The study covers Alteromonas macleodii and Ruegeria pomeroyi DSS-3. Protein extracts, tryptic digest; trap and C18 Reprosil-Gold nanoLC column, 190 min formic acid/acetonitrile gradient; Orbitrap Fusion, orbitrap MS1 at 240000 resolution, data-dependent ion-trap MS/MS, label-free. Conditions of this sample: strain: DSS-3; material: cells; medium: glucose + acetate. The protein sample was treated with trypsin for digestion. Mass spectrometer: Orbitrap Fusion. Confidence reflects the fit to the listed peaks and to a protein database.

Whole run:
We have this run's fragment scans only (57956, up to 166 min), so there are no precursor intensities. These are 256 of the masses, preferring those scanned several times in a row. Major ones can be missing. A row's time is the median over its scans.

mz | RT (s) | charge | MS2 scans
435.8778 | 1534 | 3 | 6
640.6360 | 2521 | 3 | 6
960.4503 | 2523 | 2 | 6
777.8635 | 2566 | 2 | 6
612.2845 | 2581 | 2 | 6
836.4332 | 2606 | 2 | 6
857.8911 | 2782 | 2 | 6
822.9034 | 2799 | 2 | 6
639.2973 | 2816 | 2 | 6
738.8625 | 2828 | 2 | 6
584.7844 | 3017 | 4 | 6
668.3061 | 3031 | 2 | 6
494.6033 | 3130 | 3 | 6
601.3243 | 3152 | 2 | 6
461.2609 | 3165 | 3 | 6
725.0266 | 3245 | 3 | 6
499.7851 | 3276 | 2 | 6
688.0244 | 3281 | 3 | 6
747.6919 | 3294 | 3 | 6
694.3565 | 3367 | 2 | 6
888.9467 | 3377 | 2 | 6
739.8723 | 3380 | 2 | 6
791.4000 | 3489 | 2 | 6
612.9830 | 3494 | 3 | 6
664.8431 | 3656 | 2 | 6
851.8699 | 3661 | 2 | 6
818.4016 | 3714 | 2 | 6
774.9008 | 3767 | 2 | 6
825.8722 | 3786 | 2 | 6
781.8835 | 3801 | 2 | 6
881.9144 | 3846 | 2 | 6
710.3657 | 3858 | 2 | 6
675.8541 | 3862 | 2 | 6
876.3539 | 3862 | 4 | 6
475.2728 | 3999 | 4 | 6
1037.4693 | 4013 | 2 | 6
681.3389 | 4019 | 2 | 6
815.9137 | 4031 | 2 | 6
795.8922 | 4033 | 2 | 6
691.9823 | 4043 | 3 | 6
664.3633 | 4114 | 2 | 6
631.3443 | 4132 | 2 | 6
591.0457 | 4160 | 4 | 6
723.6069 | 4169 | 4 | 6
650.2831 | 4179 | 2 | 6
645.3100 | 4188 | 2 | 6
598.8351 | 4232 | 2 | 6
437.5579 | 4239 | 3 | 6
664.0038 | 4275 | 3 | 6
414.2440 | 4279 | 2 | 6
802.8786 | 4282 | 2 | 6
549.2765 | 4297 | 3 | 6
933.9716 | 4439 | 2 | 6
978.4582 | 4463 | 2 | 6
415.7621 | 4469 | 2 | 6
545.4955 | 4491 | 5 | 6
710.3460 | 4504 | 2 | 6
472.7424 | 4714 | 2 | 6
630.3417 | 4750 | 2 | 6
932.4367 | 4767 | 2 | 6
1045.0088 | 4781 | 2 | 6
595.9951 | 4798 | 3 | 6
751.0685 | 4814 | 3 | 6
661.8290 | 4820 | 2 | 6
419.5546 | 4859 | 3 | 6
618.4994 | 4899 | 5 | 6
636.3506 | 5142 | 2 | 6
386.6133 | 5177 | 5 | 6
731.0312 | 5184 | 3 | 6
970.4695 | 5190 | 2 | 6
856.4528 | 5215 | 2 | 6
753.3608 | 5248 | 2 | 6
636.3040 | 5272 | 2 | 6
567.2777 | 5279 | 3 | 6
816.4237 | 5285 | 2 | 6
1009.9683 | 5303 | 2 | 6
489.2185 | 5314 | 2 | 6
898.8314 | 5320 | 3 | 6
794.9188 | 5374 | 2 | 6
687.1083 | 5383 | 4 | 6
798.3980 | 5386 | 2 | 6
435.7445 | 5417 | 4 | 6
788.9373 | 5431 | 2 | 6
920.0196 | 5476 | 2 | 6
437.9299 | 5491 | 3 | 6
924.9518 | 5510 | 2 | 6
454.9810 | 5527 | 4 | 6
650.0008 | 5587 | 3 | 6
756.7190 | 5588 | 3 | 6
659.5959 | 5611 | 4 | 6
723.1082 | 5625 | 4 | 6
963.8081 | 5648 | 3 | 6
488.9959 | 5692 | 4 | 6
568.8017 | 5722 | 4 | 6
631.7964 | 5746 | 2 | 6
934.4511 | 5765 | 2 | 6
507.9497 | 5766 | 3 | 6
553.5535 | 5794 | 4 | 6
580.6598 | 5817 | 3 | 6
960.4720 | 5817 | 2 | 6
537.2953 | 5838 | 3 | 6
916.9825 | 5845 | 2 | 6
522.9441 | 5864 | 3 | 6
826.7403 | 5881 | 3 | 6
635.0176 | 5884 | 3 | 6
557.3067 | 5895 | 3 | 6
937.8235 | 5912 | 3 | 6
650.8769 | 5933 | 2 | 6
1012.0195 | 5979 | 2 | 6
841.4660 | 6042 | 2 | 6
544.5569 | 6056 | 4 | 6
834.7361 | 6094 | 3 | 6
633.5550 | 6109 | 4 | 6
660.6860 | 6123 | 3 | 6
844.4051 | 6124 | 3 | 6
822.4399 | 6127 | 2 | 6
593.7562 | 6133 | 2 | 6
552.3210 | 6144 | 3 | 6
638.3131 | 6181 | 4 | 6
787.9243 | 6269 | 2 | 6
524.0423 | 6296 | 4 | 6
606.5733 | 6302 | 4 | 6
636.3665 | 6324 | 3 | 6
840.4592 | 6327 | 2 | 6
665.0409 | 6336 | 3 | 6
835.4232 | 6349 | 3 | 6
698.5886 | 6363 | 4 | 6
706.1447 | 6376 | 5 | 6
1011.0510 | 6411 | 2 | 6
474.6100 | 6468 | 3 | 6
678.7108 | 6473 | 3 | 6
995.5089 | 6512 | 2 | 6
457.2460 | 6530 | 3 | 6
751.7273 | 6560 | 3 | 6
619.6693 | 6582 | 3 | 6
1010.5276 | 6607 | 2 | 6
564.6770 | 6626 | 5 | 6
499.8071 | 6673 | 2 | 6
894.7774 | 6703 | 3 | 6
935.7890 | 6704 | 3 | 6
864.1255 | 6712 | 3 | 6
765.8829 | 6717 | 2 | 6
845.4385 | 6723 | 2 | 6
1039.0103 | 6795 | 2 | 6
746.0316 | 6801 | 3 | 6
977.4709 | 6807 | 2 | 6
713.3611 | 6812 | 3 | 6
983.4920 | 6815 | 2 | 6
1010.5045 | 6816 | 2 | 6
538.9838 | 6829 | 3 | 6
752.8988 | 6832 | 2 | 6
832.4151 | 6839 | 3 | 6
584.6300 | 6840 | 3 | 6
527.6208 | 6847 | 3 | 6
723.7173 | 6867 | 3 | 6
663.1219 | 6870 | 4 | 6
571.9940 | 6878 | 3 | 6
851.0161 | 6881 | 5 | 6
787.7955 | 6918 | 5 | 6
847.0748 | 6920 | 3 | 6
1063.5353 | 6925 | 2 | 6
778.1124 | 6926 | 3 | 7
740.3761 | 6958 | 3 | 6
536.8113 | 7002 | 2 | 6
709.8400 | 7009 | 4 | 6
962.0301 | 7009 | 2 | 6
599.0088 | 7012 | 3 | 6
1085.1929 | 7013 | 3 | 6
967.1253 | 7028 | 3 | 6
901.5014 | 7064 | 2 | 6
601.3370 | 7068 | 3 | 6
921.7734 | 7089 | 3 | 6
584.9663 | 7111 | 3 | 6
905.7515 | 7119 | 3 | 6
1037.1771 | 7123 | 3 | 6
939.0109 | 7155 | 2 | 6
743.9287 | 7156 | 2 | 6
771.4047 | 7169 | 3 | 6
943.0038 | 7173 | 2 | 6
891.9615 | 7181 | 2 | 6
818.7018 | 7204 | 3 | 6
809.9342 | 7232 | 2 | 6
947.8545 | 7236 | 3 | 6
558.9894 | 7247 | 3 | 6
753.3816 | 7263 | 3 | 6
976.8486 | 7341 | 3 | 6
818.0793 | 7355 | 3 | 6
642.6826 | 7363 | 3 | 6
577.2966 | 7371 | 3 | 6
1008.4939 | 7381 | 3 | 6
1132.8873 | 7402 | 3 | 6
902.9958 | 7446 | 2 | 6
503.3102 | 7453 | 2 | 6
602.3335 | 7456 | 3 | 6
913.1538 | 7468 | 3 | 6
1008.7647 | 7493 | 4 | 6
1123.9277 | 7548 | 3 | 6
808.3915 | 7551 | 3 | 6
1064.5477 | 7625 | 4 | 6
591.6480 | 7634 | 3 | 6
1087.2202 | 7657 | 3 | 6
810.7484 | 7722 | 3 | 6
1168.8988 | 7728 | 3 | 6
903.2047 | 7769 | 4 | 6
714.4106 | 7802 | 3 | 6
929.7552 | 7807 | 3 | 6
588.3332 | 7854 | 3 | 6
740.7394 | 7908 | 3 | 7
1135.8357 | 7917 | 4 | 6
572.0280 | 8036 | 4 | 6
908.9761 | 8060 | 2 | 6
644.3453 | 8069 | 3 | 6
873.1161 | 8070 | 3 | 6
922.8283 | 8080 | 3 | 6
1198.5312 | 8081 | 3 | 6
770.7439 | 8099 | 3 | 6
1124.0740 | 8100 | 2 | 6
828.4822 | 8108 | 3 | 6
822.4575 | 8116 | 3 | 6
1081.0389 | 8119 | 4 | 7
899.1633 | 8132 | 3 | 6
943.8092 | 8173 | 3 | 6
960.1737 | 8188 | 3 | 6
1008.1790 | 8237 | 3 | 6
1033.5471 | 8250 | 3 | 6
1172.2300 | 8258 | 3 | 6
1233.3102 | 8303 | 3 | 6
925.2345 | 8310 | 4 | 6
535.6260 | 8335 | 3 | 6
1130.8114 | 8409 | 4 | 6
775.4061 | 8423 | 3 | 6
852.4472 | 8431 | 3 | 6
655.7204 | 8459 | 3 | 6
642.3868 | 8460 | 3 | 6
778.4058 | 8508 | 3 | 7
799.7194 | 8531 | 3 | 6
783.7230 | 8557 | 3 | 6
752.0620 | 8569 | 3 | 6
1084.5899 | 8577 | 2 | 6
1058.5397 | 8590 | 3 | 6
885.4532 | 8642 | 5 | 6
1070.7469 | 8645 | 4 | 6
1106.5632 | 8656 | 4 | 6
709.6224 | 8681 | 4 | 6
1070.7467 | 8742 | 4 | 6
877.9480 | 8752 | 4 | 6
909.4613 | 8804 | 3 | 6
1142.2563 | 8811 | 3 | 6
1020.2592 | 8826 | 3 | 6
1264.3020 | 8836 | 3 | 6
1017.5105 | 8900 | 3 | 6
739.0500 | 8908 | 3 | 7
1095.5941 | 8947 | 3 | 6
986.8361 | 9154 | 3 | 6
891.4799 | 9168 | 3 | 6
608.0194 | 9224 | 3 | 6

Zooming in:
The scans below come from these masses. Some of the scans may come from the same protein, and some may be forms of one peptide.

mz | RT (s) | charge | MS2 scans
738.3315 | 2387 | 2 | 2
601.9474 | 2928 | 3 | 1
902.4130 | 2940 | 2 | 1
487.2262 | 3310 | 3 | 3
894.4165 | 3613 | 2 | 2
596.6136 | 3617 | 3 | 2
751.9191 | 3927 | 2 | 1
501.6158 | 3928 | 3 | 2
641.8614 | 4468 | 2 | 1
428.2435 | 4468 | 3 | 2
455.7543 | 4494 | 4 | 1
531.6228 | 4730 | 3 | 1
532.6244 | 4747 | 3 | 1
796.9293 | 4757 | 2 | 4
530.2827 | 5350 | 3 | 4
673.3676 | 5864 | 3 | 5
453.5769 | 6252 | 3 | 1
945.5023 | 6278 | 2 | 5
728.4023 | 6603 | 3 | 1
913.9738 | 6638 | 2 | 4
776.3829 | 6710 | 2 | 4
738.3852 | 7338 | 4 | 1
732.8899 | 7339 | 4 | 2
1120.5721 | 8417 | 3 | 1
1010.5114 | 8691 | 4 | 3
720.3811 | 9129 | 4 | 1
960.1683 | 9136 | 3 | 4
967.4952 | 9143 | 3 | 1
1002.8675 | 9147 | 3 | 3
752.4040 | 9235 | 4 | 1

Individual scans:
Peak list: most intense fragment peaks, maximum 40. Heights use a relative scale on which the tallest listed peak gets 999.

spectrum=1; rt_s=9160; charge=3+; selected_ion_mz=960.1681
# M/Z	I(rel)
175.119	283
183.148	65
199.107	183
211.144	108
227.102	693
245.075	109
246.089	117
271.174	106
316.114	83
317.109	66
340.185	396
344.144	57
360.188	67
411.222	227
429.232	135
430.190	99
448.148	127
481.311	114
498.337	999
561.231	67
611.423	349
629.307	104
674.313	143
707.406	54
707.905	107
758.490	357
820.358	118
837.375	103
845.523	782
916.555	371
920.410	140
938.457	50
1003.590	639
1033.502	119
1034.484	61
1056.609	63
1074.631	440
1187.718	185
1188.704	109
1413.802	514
Match: MNSDILYTIVDEAPELASASFLPIIR [99%]
From: Isocitrate dehydrogenase [NADP] (icd, Q5LKR6)
Matched peaks: y1 (175.119); y4 (498.337); y5 (611.423); y6 (758.490); y7 (845.523); y8 (916.555); y9 (1003.590); y10 (1074.631); y11 (1187.718); y13 (1413.802); y13²⁺ (707.406); b2 (246.089); b4 (448.148); b5 (561.231); b6 (674.313); b7 (837.375); y2-NH3 (271.174); y4-NH3 (481.311); y10-H2O (1056.609); b7-NH3 (820.358); b8-H2O (920.410); b9-H2O (1033.502); b9-NH3 (1034.484); internal LP-CO (183.148); internal PE-CO (199.107); internal LP (211.144); internal PE (227.102); internal DE (245.075); internal DEA (316.114); internal NSD (317.109); internal PEL (340.185); internal VDE (344.144); internal APEL (411.222); internal SDIL (429.232); internal NSDI (430.190)

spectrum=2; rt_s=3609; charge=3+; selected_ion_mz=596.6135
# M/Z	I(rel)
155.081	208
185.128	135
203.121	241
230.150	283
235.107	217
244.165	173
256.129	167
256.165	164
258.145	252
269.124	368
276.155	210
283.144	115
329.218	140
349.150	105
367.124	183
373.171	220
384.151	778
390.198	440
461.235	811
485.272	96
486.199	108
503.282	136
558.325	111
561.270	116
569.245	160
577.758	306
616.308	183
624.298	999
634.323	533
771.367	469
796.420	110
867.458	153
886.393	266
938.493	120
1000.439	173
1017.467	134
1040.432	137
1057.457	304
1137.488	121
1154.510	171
Match: TKVSSMPGNDFYANEK [99%]
From: Isocitrate dehydrogenase [NADP] (icd, Q5LKR6)
Matched peaks: y2 (276.155); y3 (390.198); y4 (461.235); y5 (624.298); y6 (771.367); y7 (886.393); y8 (1000.439); y9 (1057.457); y10 (1154.510); y10²⁺ (577.758); b2 (230.150); b3 (329.218); b5 (503.282); b6 (634.323); b10 (1017.467); y2-H2O (258.145); y3-NH3 (373.171); y9-NH3 (1040.432); y10-NH3 (1137.488); y10-NH3²⁺ (569.245); b5-H2O (485.272); b6-H2O (616.308); internal PG (155.081); internal YA (235.107); internal PGN (269.124); internal YAN (349.150); internal PGND (384.151)

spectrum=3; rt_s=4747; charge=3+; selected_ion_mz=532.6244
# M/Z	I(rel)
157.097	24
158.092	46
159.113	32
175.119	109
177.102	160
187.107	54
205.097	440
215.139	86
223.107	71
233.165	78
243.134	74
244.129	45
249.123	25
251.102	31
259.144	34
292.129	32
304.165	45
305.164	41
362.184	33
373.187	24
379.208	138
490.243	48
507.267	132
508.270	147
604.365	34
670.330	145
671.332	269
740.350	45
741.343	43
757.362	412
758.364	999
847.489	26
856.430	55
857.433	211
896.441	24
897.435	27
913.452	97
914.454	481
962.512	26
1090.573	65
Match: IEFIGADGSVSELKK at M+3 [80%]
From: Isocitrate dehydrogenase [NADP] (icd, Q5LKR6), if the peptide is right
Matched peaks: y5 (604.365); y8 (847.489); y9 (962.512); y11 (1090.573); b2 (243.134); y10-H2O²⁺ (508.270); a2 (215.139)

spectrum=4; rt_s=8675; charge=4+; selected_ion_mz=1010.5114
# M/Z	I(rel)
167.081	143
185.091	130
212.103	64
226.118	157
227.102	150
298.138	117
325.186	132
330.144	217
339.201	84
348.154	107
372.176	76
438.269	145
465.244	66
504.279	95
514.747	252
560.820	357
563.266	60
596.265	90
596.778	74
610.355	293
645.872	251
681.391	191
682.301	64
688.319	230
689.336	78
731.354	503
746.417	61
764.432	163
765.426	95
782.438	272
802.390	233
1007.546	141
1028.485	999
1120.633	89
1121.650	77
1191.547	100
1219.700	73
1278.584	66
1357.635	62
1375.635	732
Match: LPNISASVPQLVAAIEELQNQGYDIPSYPEAPATDAEK [90%]
From: Isocitrate dehydrogenase [NADP] (icd, Q5LKR6)
Matched peaks: y5 (563.266); y7 (731.354); y8 (802.390); y10 (1028.485); y10²⁺ (514.747); y11 (1191.547); y12 (1278.584); y13 (1375.635); y13²⁺ (688.319); b3 (325.186); b4 (438.269); b8 (782.438); b10 (1007.546); b11 (1120.633); b12 (1219.700); b8-H2O (764.432); internal PS-H2O (167.081); internal PS (185.091); internal PN (212.103); internal PQ (226.118); internal PE (227.102); internal PEA (298.138); internal PSY-H2O (330.144); internal PQL (339.201); internal PSY (348.154); internal IEE (372.176)

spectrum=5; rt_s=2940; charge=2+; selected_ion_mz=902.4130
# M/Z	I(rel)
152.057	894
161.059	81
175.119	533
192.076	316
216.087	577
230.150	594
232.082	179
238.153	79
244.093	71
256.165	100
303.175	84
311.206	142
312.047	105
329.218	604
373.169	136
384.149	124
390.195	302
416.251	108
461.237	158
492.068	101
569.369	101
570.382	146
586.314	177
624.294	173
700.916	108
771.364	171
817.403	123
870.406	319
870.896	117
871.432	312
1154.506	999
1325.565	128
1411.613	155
Against scan 2, this peptide measures about 15.99 Da heavier. The peaks in common include that scan's b2, b3, y3, y4, y5, y6 and y10.
Match: TKVSSM(ox)PGNDFYANEK [99%]
From: Isocitrate dehydrogenase [NADP] (icd, Q5LKR6)
Matched peaks: y3 (390.195); y4 (461.237); y5 (624.294); y6 (771.364); y10 (1154.506); b2 (230.150); b3 (329.218); b4 (416.251); y3-NH3 (373.169); y13-CH4SO (1411.613); b3-H2O (311.206); b6-CH4SO (586.314); b12-H2O (1325.565); internal NE (244.093); internal PGND (384.149)

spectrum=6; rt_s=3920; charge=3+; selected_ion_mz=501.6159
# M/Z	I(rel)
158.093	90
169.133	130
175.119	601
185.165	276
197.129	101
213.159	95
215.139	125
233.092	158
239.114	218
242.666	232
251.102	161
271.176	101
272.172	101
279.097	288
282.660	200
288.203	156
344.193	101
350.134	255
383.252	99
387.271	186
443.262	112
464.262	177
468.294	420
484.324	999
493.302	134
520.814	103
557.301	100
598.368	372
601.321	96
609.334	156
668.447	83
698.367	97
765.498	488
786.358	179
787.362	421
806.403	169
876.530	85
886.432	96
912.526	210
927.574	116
Match: YDAIKGSAVNPVLR [99%]
From: Isocitrate dehydrogenase [NADP] (icd, Q5LKR6)
Matched peaks: y1 (175.119); y2 (288.203); y3 (387.271); y4 (484.324); y4²⁺ (242.666); y5 (598.368); y9 (912.526); y10²⁺ (520.814); b2 (279.097); b3 (350.134); b8 (806.403); y1-NH3 (158.093); y2-NH3 (271.176); a2 (251.102); internal PV-CO (169.133); internal VL-CO (185.165); internal PV (197.129); internal VL (213.159); internal KGSA (344.193)

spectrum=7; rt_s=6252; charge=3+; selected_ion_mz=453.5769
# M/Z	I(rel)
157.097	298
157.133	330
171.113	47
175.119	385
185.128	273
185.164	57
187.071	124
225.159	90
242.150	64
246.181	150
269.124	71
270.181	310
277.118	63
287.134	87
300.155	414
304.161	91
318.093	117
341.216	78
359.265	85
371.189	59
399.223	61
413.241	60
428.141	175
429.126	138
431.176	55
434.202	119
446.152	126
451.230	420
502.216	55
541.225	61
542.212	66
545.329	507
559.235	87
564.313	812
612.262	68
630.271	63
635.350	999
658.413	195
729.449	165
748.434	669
Match: QSDDLAALGELVK [99%]
From: Isocitrate dehydrogenase [NADP] (icd, Q5LKR6)
Matched peaks: y2 (246.181); y3 (359.265); y5 (545.329); y6 (658.413); y7 (729.449); b4 (446.152); b5 (559.235); b6 (630.271); b4-H2O (428.141); b4-NH3 (429.126); b5-H2O (541.225); b5-NH3 (542.212); b6-H2O (612.262); internal ALG (242.150); internal DLA (300.155); internal SDD (318.093); internal DLAA (371.189); internal GELV (399.223); internal LGEL (413.241); internal SDDL (431.176)
Probably mixed in: GVLALFER/2 at m/z 452.77, with b2 (157.097); y1 (175.119); b3 (270.181); y2 (304.161); b4 (341.216); y3 (451.230); y4 (564.313); y5 (635.350); y6 (748.434)

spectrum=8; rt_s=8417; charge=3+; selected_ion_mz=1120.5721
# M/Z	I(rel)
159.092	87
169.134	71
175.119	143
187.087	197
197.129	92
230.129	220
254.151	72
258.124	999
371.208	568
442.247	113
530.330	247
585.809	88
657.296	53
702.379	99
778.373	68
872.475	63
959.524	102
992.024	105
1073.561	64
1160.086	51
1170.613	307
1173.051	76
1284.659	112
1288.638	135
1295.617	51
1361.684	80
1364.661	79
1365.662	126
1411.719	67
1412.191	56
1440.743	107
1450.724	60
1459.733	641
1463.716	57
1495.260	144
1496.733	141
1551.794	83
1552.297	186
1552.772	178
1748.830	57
Match: AWLAPVFEQYGDRMAALGVNPNSGLGDLLER [90%]
From: Isocitrate dehydrogenase [NADP] (icd, Q5LKR6)
Matched peaks: y1 (175.119); y4 (530.330); y6 (702.379); y8 (872.475); y9 (959.524); y10 (1073.561); y11 (1170.613); y11²⁺ (585.809); y12 (1284.659); y14 (1440.743); y19²⁺ (992.024); y25²⁺ (1361.684); y27²⁺ (1459.733); y28²⁺ (1495.260); y29²⁺ (1551.794); b2 (258.124); b3 (371.208); b4 (442.247); y27-H2O²⁺ (1450.724); b28-NH3²⁺ (1463.716); a2 (230.129); internal PV-CO (169.134); internal PV (197.129); W immonium (159.092); y29²⁺ isotope (1552.297)

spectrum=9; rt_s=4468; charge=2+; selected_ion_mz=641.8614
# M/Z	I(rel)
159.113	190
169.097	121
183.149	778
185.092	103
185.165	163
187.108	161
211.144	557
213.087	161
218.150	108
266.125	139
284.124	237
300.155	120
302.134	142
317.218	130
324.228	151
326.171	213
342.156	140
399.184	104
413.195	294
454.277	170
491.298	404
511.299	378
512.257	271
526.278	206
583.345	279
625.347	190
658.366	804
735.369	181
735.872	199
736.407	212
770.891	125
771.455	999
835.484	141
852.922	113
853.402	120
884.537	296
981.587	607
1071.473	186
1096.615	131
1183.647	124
Match: VSDPIIFGHAVK [99%]
From: Isocitrate dehydrogenase [NADP] (icd, Q5LKR6)
Matched peaks: y3 (317.218); y4 (454.277); y5 (511.299); y6 (658.366); y7 (771.455); y8 (884.537); y9 (981.587); y9²⁺ (491.298); y10 (1096.615); y11 (1183.647); b2 (187.108); b3 (302.134); b4 (399.184); b2-H2O (169.097); b3-H2O (284.124); a2 (159.113); internal PI-CO (183.149); internal DP-CO (185.092); internal PI (211.144); internal DP (213.087); internal GHA (266.125); internal PII (324.228); internal DPI (326.171); internal FGH (342.156); internal FGHA (413.195)

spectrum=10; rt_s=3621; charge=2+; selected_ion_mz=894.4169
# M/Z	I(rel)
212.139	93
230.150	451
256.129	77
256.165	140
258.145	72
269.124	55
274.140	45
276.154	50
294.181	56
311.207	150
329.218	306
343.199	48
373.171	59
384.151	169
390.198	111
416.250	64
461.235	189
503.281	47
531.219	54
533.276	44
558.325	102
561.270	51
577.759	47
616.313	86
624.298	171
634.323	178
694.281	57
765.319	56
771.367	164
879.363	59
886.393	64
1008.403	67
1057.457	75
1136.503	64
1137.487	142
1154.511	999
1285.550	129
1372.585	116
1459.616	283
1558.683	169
Same neutral mass as scan 2, at another charge and at about the same time. The peaks in common include that scan's y3, y4, y5, y6, y7, y9, y10 and y10²⁺.
Match: TKVSSMPGNDFYANEK [99%]
From: Isocitrate dehydrogenase [NADP] (icd, Q5LKR6)
Matched peaks: y2 (276.154); y3 (390.198); y4 (461.235); y5 (624.298); y6 (771.367); y7 (886.393); y9 (1057.457); y10 (1154.511); y10²⁺ (577.759); y11 (1285.550); y12 (1372.585); y13 (1459.616); y14 (1558.683); b2 (230.150); b3 (329.218); b4 (416.250); b5 (503.281); b6 (634.323); y2-H2O (258.145); y3-NH3 (373.171); y10-H2O (1136.503); y10-NH3 (1137.487); b2-H2O (212.139); b3-H2O (311.207); b6-H2O (616.313); internal VSS-H2O (256.129); internal PGN (269.124); internal VSS (274.140); internal PGND (384.151); internal PGNDF (531.219); internal PGNDFY (694.281)

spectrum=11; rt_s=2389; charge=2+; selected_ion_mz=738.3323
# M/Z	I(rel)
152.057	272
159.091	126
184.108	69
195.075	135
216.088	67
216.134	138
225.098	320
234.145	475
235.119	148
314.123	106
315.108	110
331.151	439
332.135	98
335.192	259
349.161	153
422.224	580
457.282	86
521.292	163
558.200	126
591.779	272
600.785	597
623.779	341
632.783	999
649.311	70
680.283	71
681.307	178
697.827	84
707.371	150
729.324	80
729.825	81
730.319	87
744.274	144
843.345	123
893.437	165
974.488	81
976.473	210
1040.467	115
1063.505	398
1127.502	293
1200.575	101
Match: NPHSM(ox)GEWVSTSK [99%]
From: Isocitrate dehydrogenase [NADP] (icd, Q5LKR6)
Matched peaks: y2 (234.145); y3 (335.192); y4 (422.224); y5 (521.292); y6 (707.371); y8 (893.437); y9 (1040.467); y10 (1127.502); y11²⁺ (632.783); y12²⁺ (681.307); b3 (349.161); y2-H2O (216.134); y9-CH4SO (976.473); y10-CH4SO (1063.505); y11-CH4SO²⁺ (600.785); y11-H2O²⁺ (623.779); y12-CH4SO²⁺ (649.311); b2-NH3 (195.075); b3-H2O (331.151); b3-NH3 (332.135); a2 (184.108); prec-H2O²⁺ (729.324); prec-NH3²⁺ (729.825); internal HS (225.098); internal PH (235.119); W immonium (159.091)

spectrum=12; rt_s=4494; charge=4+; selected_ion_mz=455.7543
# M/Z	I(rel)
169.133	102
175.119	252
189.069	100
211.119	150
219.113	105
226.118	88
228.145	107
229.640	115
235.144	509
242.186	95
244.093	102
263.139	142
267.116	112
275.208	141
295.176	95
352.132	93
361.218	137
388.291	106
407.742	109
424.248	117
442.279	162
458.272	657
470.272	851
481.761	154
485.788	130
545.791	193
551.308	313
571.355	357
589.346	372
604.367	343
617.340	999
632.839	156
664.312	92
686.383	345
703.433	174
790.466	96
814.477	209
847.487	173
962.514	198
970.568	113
Match: ARIEFIGADGSVSELKK [99%]
From: Isocitrate dehydrogenase [NADP] (icd, Q5LKR6)
Matched peaks: y2 (275.208); y3 (388.291); y5 (604.367); y6 (703.433); y7 (790.466); y8 (847.487); y8²⁺ (424.248); y9 (962.514); y9²⁺ (481.761); y11²⁺ (545.791); b2 (228.145); b4 (470.272); b5 (617.340); b2-NH3 (211.119); a4 (442.279); a5 (589.346); internal LK (242.186); internal GAD (244.093)
Probably mixed in: VYMGVKDIPSVR/3 at m/z 455.25, with y1 (175.119); b2 (263.139); y3 (361.218); y4 (458.272); y5 (571.355); y6 (686.383); y7 (814.477); y9 (970.568)

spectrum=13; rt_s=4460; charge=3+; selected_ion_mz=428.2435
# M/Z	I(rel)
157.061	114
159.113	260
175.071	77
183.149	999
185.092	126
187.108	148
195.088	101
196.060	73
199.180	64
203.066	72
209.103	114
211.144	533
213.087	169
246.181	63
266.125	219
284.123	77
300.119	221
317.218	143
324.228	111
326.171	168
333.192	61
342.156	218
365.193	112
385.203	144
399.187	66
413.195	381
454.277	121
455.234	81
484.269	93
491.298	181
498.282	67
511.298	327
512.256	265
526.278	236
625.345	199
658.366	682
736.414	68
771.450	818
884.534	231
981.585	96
The same neutral mass as scan 9, at another charge and at about the same time. Shared peaks include scan 9's y3, y4, y5, y6, y7, y8, y9 and y9²⁺.
Match: VSDPIIFGHAVK [99%]
From: Isocitrate dehydrogenase [NADP] (icd, Q5LKR6)
Matched peaks: y2 (246.181); y3 (317.218); y3²⁺ (159.113); y4 (454.277); y5 (511.298); y6 (658.366); y7 (771.450); y8 (884.534); y9 (981.585); y9²⁺ (491.298); b2 (187.108); b4 (399.187); b3-H2O (284.123); internal SD-CO (175.071); internal PI-CO (183.149); internal DP-CO (185.092); internal GH (195.088); internal SD (203.066); internal HA (209.103); internal PI (211.144); internal DP (213.087); internal GHA (266.125); internal SDP (300.119); internal PII (324.228); internal DPI (326.171); internal FGH (342.156); internal GHAV (365.193); internal FGHA (413.195)

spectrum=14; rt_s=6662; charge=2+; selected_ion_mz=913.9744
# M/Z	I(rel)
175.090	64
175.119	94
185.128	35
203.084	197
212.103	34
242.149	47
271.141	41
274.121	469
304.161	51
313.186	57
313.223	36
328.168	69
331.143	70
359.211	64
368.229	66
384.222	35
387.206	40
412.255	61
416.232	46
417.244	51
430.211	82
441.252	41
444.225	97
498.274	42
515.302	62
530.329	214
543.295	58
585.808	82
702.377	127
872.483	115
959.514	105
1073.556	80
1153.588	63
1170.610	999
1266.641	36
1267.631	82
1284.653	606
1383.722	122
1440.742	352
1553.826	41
Against scan 8, this peptide measures about 1532.76 Da lighter. Shared peaks include scan 8's y6, y8, y9, y10, y11, y11²⁺, y12 and y14.
Match: MAALGVNPNSGLGDLLER [99%]
From: Isocitrate dehydrogenase [NADP] (icd, Q5LKR6)
Matched peaks: y1 (175.119); y2 (304.161); y3 (417.244); y4 (530.329); y6 (702.377); y8 (872.483); y9 (959.514); y10 (1073.556); y11 (1170.610); y11²⁺ (585.808); y12 (1284.653); y13 (1383.722); y14 (1440.742); y15 (1553.826); b2 (203.084); b3 (274.121); b4 (387.206); b5 (444.225); b6 (543.295); y11-NH3 (1153.588); y12-H2O (1266.641); y12-NH3 (1267.631); a2 (175.090); a4 (359.211); a5 (416.232); a6 (515.302); internal AL (185.128); internal NP (212.103); internal ALG (242.149); internal GVN (271.141); internal AALG (313.186); internal LGVN (384.222)

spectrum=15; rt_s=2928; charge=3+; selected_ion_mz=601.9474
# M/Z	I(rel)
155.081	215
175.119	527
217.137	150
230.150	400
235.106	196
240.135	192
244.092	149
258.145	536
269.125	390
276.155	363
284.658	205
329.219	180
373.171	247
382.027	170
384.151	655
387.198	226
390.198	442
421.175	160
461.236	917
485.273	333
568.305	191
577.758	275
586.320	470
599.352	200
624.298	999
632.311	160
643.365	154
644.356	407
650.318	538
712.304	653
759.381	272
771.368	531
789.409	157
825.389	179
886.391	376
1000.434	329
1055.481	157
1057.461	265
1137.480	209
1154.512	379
The same neutral mass as scan 5, in a different charge state and at about the same time. The peaks in common include that scan's b2, b3, y3, y4, y5, y6 and y10.
Match: TKVSSM(ox)PGNDFYANEK [99%]
From: Isocitrate dehydrogenase [NADP] (icd, Q5LKR6)
Matched peaks: y2 (276.155); y3 (390.198); y4 (461.236); y5 (624.298); y6 (771.368); y7 (886.391); y8 (1000.434); y9 (1057.461); y10 (1154.512); y10²⁺ (577.758); b2 (230.150); b3 (329.219); b6 (650.318); y2-H2O (258.145); y3-NH3 (373.171); y10-NH3 (1137.480); b5-H2O (485.273); b6-CH4SO (586.320); b6-H2O (632.311); internal PG (155.081); internal YA (235.106); internal NE (244.092); internal PGN (269.125); internal PGND (384.151); internal VSSM(ox) (421.175)

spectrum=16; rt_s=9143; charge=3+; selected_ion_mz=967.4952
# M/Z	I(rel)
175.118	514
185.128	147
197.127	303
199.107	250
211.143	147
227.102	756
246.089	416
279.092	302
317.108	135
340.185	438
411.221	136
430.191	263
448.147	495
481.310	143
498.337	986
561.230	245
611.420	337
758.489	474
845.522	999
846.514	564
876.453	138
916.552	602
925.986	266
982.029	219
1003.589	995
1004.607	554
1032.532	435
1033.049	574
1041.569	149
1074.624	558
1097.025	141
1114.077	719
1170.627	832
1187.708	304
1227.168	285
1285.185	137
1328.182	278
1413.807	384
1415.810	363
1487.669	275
Compared with scan 1, the neutral mass is about 21.98 Da heavier. The peaks in common include that scan's y5, y6, y7, y8, y9, y10, y11 and y13.
Match: MNSDILYTIVDEAPELASASFLPIIR and a sodium ion in place of a proton (+21.982 Da), position not fixed by the fragments [90%]
From: Isocitrate dehydrogenase [NADP] (icd, Q5LKR6)
Matched peaks: y1 (175.118); y4 (498.337); y5 (611.420); y6 (758.489); y7 (845.522); y8 (916.552); y9 (1003.589); y10 (1074.624); y11 (1187.708); y13 (1413.807); y18²⁺ (982.029); y20²⁺ (1114.077); y21²⁺ (1170.627); y22²⁺ (1227.168); y24²⁺ (1328.182); b2 (246.089); b4 (448.147); b5 (561.230); b13 (1487.669); y4-NH3 (481.310); internal LA (185.128); internal PE-CO (199.107); internal LP (211.143); internal PE (227.102); internal NSD (317.108); internal PEL (340.185); internal APEL (411.221); internal NSDI (430.191)

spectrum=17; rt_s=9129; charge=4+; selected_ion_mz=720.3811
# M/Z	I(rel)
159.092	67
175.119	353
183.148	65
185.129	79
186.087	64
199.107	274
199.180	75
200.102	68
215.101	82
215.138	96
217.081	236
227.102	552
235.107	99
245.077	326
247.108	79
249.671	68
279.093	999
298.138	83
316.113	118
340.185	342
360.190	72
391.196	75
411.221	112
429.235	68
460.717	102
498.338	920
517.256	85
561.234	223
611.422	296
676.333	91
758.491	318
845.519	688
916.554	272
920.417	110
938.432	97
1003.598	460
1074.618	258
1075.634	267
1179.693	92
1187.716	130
The same neutral mass as scan 1, in a different charge state. Shared peaks include that scan's y4, y5, y6, y7, y8, y9, y10 and y11.
Match: MNSDILYTIVDEAPELASASFLPIIR [90%]
From: Isocitrate dehydrogenase [NADP] (icd, Q5LKR6)
Matched peaks: y1 (175.119); y4 (498.338); y4²⁺ (249.671); y5 (611.422); y6 (758.491); y7 (845.519); y8 (916.554); y9 (1003.598); y10 (1074.618); y11 (1187.716); b5 (561.234); b8 (938.432); b8-H2O (920.417); internal LA (185.129); internal PE-CO (199.107); internal VD (215.101); internal TI (215.138); internal DE-CO (217.081); internal PE (227.102); internal SF (235.107); internal DE (245.077); internal EAP (298.138); internal DEA (316.113); internal PEL (340.185); internal APEL (411.221); internal SDIL (429.235)

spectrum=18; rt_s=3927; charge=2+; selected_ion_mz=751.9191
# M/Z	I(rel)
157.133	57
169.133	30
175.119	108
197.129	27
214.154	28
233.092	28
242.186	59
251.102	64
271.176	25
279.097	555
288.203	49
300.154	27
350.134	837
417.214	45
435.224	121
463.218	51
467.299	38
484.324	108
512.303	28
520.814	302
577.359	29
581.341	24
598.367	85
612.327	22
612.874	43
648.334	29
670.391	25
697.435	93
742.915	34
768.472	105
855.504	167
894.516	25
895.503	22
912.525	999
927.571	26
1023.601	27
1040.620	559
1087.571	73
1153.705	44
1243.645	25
Same neutral mass as scan 6, at another charge and at about the same time. Shared peaks include that scan's b2, b3, y1, y2, y4, y5, y9 and y10²⁺.
Match: YDAIKGSAVNPVLR [99%]
From: Isocitrate dehydrogenase [NADP] (icd, Q5LKR6)
Matched peaks: y1 (175.119); y2 (288.203); y4 (484.324); y5 (598.367); y6 (697.435); y7 (768.472); y8 (855.504); y9 (912.525); y10 (1040.620); y10²⁺ (520.814); y11 (1153.705); y11²⁺ (577.359); y12²⁺ (612.874); y13²⁺ (670.391); b2 (279.097); b3 (350.134); b4 (463.218); b6 (648.334); y2-NH3 (271.176); y4-NH3 (467.299); y5-NH3 (581.341); y9-H2O (894.516); y9-NH3 (895.503); y10-NH3 (1023.601); y10-NH3²⁺ (512.303); a2 (251.102); a4 (435.224); prec-H2O²⁺ (742.915); internal PV-CO (169.133); internal PV (197.129); internal IK (242.186); internal DAI (300.154)

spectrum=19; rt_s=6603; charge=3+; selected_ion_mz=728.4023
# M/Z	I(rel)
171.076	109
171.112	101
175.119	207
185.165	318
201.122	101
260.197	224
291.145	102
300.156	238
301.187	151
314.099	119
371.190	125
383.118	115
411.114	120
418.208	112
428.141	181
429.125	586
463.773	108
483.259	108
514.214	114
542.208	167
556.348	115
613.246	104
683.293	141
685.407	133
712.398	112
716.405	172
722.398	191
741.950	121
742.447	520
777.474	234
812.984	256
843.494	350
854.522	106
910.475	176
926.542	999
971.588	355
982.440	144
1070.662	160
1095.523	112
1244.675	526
Match: QSDDLAALGELVKTPTANVIK [90%]
From: Isocitrate dehydrogenase [NADP] (icd, Q5LKR6)
Matched peaks: y2 (260.197); y7 (742.447); y8 (843.494); y9 (971.588); y10 (1070.662); y13²⁺ (685.407); y14²⁺ (741.950); y15²⁺ (777.474); y16²⁺ (812.984); b3-NH3 (314.099); b4-H2O (428.141); b4-NH3 (429.125); b5-NH3 (542.208); b6-NH3 (613.246); b10-H2O (982.440); b11-H2O (1095.523); prec-H2O³⁺ (722.398); internal LG (171.112); internal DLA (300.156); internal DLAA (371.190); internal PTANV (483.259)

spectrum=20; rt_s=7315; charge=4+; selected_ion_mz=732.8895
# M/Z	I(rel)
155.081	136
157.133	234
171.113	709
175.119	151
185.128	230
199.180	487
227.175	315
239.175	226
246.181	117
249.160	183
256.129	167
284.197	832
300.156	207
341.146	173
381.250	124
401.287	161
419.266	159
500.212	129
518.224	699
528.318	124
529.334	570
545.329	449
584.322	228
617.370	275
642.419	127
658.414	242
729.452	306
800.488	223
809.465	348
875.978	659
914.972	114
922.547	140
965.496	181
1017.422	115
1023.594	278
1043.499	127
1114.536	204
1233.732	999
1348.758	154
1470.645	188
Compared with scan 7, this peptide measures about 1569.82 Da heavier. Shared peaks include that scan's y2, y5, y6 and y7.
Match: IIATFPENLTADQRQSDDLAALGELVK [90%]
From: Isocitrate dehydrogenase [NADP] (icd, Q5LKR6)
Matched peaks: y2 (246.181); y5 (545.329); y6 (658.414); y7 (729.452); y8 (800.488); y17²⁺ (914.972); y18²⁺ (965.496); b2 (227.175); b4-H2O (381.250); b5-H2O (528.318); a2 (199.180); internal DLA (300.156); internal PEN (341.146)

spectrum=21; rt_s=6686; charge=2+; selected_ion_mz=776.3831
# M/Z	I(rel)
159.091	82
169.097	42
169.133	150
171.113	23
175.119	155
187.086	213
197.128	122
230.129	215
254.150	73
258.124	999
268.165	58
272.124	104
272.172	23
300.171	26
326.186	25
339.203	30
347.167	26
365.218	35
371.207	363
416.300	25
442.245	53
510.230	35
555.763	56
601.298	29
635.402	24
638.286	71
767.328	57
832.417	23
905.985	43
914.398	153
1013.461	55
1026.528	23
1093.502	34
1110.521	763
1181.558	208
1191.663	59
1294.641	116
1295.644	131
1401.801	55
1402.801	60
Compared with scan 8, this peptide measures about 1807.94 Da lighter. Shared peaks include that scan's b2, b3, b4 and y1. Moved by the same mass, divided by the ion's charge: scan 8's y27²⁺ to 555.763 (y9²⁺ here).
Match: AWLAPVFEQYGDR [99%]
From: Isocitrate dehydrogenase [NADP] (icd, Q5LKR6)
Matched peaks: y1 (175.119); y3 (347.167); y4 (510.230); y5 (638.286); y6 (767.328); y7 (914.398); y8 (1013.461); y9 (1110.521); y9²⁺ (555.763); y10 (1181.558); y11 (1294.641); b2 (258.124); b3 (371.207); b4 (442.245); y9-NH3 (1093.502); a2 (230.129); internal AP (169.097); internal PV-CO (169.133); internal PV (197.128); internal APV (268.165); internal WL (300.171); internal PVFEQ (601.298); W immonium (159.091); y11 isotope (1295.644)

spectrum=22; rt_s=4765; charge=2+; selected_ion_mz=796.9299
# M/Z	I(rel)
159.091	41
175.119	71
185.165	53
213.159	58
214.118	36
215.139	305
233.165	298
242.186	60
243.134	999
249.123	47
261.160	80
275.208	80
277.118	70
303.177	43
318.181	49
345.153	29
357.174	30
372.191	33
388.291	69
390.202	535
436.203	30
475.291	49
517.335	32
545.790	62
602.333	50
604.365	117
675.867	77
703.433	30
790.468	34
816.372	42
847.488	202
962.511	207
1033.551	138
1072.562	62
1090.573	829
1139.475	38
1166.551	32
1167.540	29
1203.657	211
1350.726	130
Relative to scan 12, this peptide measures about 227.14 Da lighter. Shared peaks include scan 12's y2, y3, y5, y6, y7, y8, y9 and y11²⁺. Shifted by that mass: scan 12's b4 to 243.134 (b2 here), b5 to 390.202 (b3 here).
Match: IEFIGADGSVSELKK [99%]
From: Isocitrate dehydrogenase [NADP] (icd, Q5LKR6)
Matched peaks: y2 (275.208); y3 (388.291); y4 (517.335); y5 (604.365); y6 (703.433); y7 (790.468); y8 (847.488); y9 (962.511); y10 (1033.551); y11 (1090.573); y11²⁺ (545.790); y12 (1203.657); y12²⁺ (602.333); y13 (1350.726); y13²⁺ (675.867); b2 (243.134); b3 (390.202); y11-H2O (1072.562); b3-H2O (372.191); a2 (215.139); internal FI-CO (233.165); internal LK (242.186); internal EF-CO (249.123); internal FI (261.160); internal EF (277.118); internal FIG (318.181); internal IGAD (357.174)

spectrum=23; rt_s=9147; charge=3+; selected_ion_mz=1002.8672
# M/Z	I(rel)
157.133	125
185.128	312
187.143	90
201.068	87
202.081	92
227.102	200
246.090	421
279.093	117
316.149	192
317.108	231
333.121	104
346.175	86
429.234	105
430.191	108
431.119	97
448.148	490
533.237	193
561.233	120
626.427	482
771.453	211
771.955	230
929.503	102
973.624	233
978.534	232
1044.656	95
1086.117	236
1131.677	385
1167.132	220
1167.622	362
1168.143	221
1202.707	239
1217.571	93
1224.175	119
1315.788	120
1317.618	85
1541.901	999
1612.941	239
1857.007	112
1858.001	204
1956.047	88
Compared with scan 17, the neutral mass is about 128.08 Da heavier. Recurring here: scan 17's b5. Moved by the same mass: scan 17's y4 to 626.427 (y5 here), y7 to 973.624 (y8 here), y8 to 1044.656 (y9 here), y9 to 1131.677 (y10 here), y10 to 1202.707 (y11 here).
Match: MNSDILYTIVDEAPELASASFLPIIRK [99%]
From: Isocitrate dehydrogenase [NADP] (icd, Q5LKR6)
Matched peaks: y5 (626.427); y8 (973.624); y9 (1044.656); y10 (1131.677); y11 (1202.707); y12 (1315.788); y14 (1541.901); y14²⁺ (771.453); y15 (1612.941); y17 (1857.007); y18 (1956.047); y18²⁺ (978.534); y21²⁺ (1167.132); b2 (246.090); b3 (333.121); b4 (448.148); b5 (561.233); b4-NH3 (431.119); a5 (533.237); internal LA-CO (157.133); internal LA (185.128); internal NS (202.081); internal PE (227.102); internal SDI (316.149); internal NSD (317.108); internal SDIL (429.234); internal NSDI (430.191); y14²⁺ isotope (771.955); y17 isotope (1858.001)

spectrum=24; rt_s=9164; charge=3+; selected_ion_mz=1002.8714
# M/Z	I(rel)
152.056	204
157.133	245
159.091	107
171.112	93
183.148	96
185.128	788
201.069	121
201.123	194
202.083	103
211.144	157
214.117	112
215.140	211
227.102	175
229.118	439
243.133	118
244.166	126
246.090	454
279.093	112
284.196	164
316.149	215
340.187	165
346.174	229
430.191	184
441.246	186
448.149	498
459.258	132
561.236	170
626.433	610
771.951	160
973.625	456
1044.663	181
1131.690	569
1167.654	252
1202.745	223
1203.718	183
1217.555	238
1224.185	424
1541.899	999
The same precursor as scan 23 and at about the same time. Recurring here: that scan's b2, b4, b5, y5, y8, y9, y10 and y14.
Match: MNSDILYTIVDEAPELASASFLPIIRK [90%]
From: Isocitrate dehydrogenase [NADP] (icd, Q5LKR6)
Matched peaks: y5 (626.433); y8 (973.625); y9 (1044.663); y10 (1131.690); y11 (1202.745); y14 (1541.899); b2 (246.090); b4 (448.149); b5 (561.236); internal LA-CO (157.133); internal LP-CO (183.148); internal LA (185.128); internal DI-CO (201.123); internal NS (202.083); internal LP (211.144); internal TI (215.140); internal PE (227.102); internal DI (229.118); internal EL (243.133); internal SDI (316.149); internal PEL (340.187); internal NSDI (430.191)

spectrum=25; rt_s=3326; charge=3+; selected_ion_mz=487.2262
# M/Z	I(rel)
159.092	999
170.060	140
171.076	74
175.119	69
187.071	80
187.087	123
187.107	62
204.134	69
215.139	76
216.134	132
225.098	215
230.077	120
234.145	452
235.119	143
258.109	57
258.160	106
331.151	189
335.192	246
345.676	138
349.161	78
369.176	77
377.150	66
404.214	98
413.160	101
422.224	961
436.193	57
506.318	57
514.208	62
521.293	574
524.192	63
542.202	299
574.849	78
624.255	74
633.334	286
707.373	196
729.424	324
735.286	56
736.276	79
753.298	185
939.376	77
Compared with scan 11, the neutral mass is about 15.99 Da lighter. Shared peaks include that scan's b3, y2, y3, y4, y5 and y6.
Match: NPHSMGEWVSTSK [99%]
From: Isocitrate dehydrogenase [NADP] (icd, Q5LKR6)
Matched peaks: y2 (234.145); y3 (335.192); y4 (422.224); y5 (521.293); y6 (707.373); b3 (349.161); b4 (436.193); b6 (624.255); b7 (753.298); b7²⁺ (377.150); b8 (939.376); y2-H2O (216.134); y4-H2O (404.214); y6-NH3²⁺ (345.676); b3-H2O (331.151); b7-H2O (735.286); b7-NH3 (736.276); internal GE (187.071); internal VS (187.107); internal HS (225.098); internal PH (235.119); internal HSMG (413.160)

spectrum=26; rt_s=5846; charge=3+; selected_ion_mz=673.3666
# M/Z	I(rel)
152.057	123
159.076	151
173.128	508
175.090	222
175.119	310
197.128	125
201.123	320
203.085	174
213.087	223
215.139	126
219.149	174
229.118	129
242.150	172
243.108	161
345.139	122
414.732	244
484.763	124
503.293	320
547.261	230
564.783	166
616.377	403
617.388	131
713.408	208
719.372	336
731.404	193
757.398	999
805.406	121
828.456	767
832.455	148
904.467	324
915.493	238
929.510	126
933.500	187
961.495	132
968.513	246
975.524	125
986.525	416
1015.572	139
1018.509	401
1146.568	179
Match: KFVSAADITVGTPDISLAGR [99%]
From: Isocitrate dehydrogenase [NADP] (icd, Q5LKR6)
Matched peaks: y1 (175.119); y5 (503.293); y6 (616.377); y7 (731.404); y8 (828.456); y8²⁺ (414.732); y9 (929.510); y10 (986.525); b7 (719.372); b8 (832.455); b9 (933.500); y10-H2O (968.513); y10-H2O²⁺ (484.763); b9-H2O (915.493); internal SA (159.076); internal IT-H2O (197.128); internal PD (213.087); internal IT (215.139); internal DI (229.118); internal LAG (242.150); internal SAAD (345.139)
Probably mixed in: SIQNFPIGWER/2 at m/z 673.85, with b2 (201.123); y4 (547.261); y6 (757.398); y7 (904.467); y8 (1018.509); y9 (1146.568)

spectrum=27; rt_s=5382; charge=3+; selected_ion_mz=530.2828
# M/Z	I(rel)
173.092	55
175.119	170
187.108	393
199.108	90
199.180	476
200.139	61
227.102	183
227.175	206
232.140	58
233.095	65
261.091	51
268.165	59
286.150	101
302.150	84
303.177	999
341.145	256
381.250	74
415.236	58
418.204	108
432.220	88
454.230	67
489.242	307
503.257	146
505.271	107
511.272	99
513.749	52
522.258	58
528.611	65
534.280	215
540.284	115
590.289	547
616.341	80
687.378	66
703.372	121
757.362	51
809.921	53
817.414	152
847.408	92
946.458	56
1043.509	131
Match: IIATFPENLTADQR [99%]
From: Isocitrate dehydrogenase [NADP] (icd, Q5LKR6)
Matched peaks: y1 (175.119); y2 (303.177); y3 (418.204); y4 (489.242); y5 (590.289); y6 (703.372); y7 (817.414); y8 (946.458); y9 (1043.509); y9²⁺ (522.258); b2 (227.175); y2-NH3 (286.150); y9-NH3²⁺ (513.749); b4-H2O (381.250); a2 (199.180); internal AT (173.092); internal PE-CO (199.108); internal PE (227.102); internal PEN (341.145); internal PENL (454.230)

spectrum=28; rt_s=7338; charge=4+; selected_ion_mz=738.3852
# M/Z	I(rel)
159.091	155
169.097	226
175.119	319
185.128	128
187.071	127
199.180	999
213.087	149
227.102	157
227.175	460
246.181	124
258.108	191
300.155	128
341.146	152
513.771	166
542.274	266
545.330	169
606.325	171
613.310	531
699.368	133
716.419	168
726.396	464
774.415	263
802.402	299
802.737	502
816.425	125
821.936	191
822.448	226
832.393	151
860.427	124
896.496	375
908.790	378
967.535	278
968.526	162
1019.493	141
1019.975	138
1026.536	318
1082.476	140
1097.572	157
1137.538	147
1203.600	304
Match: IIATFPENLTADQRQSDDLAALGELVK + a sodium ion in place of a proton (+21.982 Da) (site open) [40%]
From: Isocitrate dehydrogenase [NADP] (icd, Q5LKR6), if the peptide is right
Matched peaks: y2 (246.181); y5 (545.330); y15²⁺ (821.936); y22³⁺ (802.402); y25³⁺ (908.790); b2 (227.175); b22²⁺ (1203.600); a2 (199.180); internal DLA (300.155); y22³⁺ isotope (802.737)

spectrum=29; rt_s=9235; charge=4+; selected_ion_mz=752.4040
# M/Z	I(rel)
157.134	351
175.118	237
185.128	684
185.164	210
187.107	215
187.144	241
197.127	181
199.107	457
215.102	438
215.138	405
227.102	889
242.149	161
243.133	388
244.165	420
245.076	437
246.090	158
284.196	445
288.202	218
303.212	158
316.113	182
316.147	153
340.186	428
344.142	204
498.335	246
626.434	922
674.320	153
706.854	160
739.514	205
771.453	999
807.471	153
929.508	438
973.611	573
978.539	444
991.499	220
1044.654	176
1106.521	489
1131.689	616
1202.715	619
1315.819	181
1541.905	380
Same neutral mass as scan 24, in a different charge state. Shared peaks include scan 24's b2, y5, y8, y9, y10 and y14.
Match: MNSDILYTIVDEAPELASASFLPIIRK [90%]
From: Isocitrate dehydrogenase [NADP] (icd, Q5LKR6)
Matched peaks: y2 (303.212); y5 (626.434); y6 (739.514); y8 (973.611); y9 (1044.654); y10 (1131.689); y11 (1202.715); y12 (1315.819); y14 (1541.905); y14²⁺ (771.453); y18²⁺ (978.539); b2 (246.090); b6 (674.320); internal DEA (316.113); internal SDI (316.147); internal PEL (340.186); internal VDE (344.142)

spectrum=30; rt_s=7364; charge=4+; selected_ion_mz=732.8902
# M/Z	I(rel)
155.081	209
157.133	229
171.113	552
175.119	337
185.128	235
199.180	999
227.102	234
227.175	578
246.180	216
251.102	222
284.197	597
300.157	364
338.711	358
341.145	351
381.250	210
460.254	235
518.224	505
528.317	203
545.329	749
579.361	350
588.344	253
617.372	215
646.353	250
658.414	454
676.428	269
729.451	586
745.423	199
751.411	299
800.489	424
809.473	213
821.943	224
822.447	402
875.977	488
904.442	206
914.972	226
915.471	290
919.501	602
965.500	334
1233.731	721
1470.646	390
Same precursor as scan 20. The peaks in common include that scan's b2, y2, y5, y6, y7, y8, y17²⁺ and y18²⁺.
Match: IIATFPENLTADQRQSDDLAALGELVK [90%]
From: Isocitrate dehydrogenase [NADP] (icd, Q5LKR6)
Matched peaks: y2 (246.180); y5 (545.329); y6 (658.414); y7 (729.451); y8 (800.489); y15²⁺ (821.943); y17²⁺ (914.972); y18²⁺ (965.500); b2 (227.175); b4-H2O (381.250); b5-H2O (528.317); a2 (199.180); internal DLA (300.157); internal PEN (341.145); y15²⁺ isotope (822.447); y17²⁺ isotope (915.471)

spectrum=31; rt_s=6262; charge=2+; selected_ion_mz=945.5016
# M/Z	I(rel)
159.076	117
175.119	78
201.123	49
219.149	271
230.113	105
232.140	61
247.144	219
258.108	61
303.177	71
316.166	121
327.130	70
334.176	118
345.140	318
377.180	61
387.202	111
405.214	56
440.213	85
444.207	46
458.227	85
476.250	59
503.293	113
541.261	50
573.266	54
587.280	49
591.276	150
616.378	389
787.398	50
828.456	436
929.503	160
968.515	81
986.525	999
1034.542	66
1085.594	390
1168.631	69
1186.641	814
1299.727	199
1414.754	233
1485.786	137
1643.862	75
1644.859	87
Compared with scan 26, the neutral mass is about 128.09 Da lighter. The peaks in common include scan 26's y1, y5, y6, y8, y9 and y10. Shifted by that mass: that scan's b7 to 591.276 (b6 here).
Match: FVSAADITVGTPDISLAGR [99%]
From: Isocitrate dehydrogenase [NADP] (icd, Q5LKR6)
Matched peaks: y1 (175.119); y2 (232.140); y3 (303.177); y5 (503.293); y6 (616.378); y8 (828.456); y9 (929.503); y10 (986.525); y11 (1085.594); y12 (1186.641); y13 (1299.727); y14 (1414.754); y15 (1485.786); y17 (1643.862); b2 (247.144); b3 (334.176); b4 (405.214); b5 (476.250); b6 (591.276); y10-H2O (968.515); y12-H2O (1168.631); b3-H2O (316.166); b4-H2O (387.202); b6-H2O (573.266); b8-H2O (787.398); a2 (219.149); internal SA (159.076); internal TV (201.123); internal SAA (230.113); internal AAD (258.108); internal SAAD (345.140); y17 isotope (1644.859)

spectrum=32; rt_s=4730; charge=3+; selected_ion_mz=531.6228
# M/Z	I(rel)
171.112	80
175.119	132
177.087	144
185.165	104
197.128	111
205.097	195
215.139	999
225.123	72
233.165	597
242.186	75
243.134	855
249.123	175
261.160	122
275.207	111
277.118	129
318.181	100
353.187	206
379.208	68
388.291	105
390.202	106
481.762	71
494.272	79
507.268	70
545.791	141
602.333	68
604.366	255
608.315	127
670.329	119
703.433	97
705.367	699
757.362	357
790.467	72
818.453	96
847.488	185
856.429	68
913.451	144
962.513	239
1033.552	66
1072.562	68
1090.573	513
The same neutral mass as scan 22, in a different charge state. Shared peaks include that scan's y6, y7, y8, y9, y10, y11, y11²⁺ and y12²⁺.
Match: IEFIGADGSVSELKK [99%]
From: Isocitrate dehydrogenase [NADP] (icd, Q5LKR6)
Matched peaks: y2 (275.207); y3 (388.291); y5 (604.366); y6 (703.433); y7 (790.467); y8 (847.488); y9 (962.513); y9²⁺ (481.762); y10 (1033.552); y11 (1090.573); y11²⁺ (545.791); y12²⁺ (602.333); b2 (243.134); b3 (390.202); y11-H2O (1072.562); b2-H2O (225.123); a2 (215.139); internal IG (171.112); internal FI-CO (233.165); internal LK (242.186); internal EF-CO (249.123); internal FI (261.160); internal EF (277.118); internal FIG (318.181)
Probably mixed in: FGVSYQGFR/2 at m/z 530.76, with y1 (175.119); b2 (205.097); y3 (379.208); y4 (507.268); y5 (670.329); y6 (757.362); y7 (856.429); y8 (913.451)

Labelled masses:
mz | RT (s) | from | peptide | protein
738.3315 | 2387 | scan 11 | NPHSM(ox)GEWVSTSK | icd
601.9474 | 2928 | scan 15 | TKVSSM(ox)PGNDFYANEK | icd
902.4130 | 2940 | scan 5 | TKVSSM(ox)PGNDFYANEK | icd
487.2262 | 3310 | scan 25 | NPHSMGEWVSTSK | icd
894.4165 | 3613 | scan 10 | TKVSSMPGNDFYANEK | icd
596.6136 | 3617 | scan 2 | TKVSSMPGNDFYANEK | icd
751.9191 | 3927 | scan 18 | YDAIKGSAVNPVLR | icd
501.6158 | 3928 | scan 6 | YDAIKGSAVNPVLR | icd
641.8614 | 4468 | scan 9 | VSDPIIFGHAVK | icd
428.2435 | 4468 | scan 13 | VSDPIIFGHAVK | icd
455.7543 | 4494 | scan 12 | ARIEFIGADGSVSELKK | icd
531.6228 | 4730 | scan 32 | IEFIGADGSVSELKK | icd
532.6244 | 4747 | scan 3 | IEFIGADGSVSELKK at M+3 (uncertain) | icd, if the peptide is right
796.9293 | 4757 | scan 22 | IEFIGADGSVSELKK | icd
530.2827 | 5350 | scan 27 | IIATFPENLTADQR | icd
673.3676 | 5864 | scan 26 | KFVSAADITVGTPDISLAGR | icd
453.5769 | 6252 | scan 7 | QSDDLAALGELVK | icd
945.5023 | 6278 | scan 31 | FVSAADITVGTPDISLAGR | icd
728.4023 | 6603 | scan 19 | QSDDLAALGELVKTPTANVIK | icd
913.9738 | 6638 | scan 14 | MAALGVNPNSGLGDLLER | icd
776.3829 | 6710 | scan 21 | AWLAPVFEQYGDR | icd
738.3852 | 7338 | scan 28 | IIATFPENLTADQRQSDDLAALGELVK + a sodium ion in place of a proton (+21.982 Da) (site open) (only a guess) | icd, if the peptide is right
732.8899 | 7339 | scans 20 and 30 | IIATFPENLTADQRQSDDLAALGELVK | icd
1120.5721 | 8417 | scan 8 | AWLAPVFEQYGDRMAALGVNPNSGLGDLLER | icd
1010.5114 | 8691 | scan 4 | LPNISASVPQLVAAIEELQNQGYDIPSYPEAPATDAEK | icd
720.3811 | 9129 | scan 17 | MNSDILYTIVDEAPELASASFLPIIR | icd
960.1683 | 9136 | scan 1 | MNSDILYTIVDEAPELASASFLPIIR | icd
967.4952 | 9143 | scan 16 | MNSDILYTIVDEAPELASASFLPIIR with a sodium ion in place of a proton (+21.982 Da); the site is not settled | icd
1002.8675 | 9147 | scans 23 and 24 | MNSDILYTIVDEAPELASASFLPIIRK | icd
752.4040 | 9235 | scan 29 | MNSDILYTIVDEAPELASASFLPIIRK | icd

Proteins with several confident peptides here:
- Scans 1, 2, 4, 5, 6, 7, 8, 9, 10, 11, 12, 13, 14, 15, 16, 17, 18, 19, 20, 21, 22, 23, 24, 25, 26, 27, 29, 30, 31 and 32: 18 peptides of Isocitrate dehydrogenase [NADP] (icd, Q5LKR6). These scans cover residues 5-123, 129-142, 161-189, 201-217 and 266-308 of its 737 residues. Scans 3 and 28 may belong here too.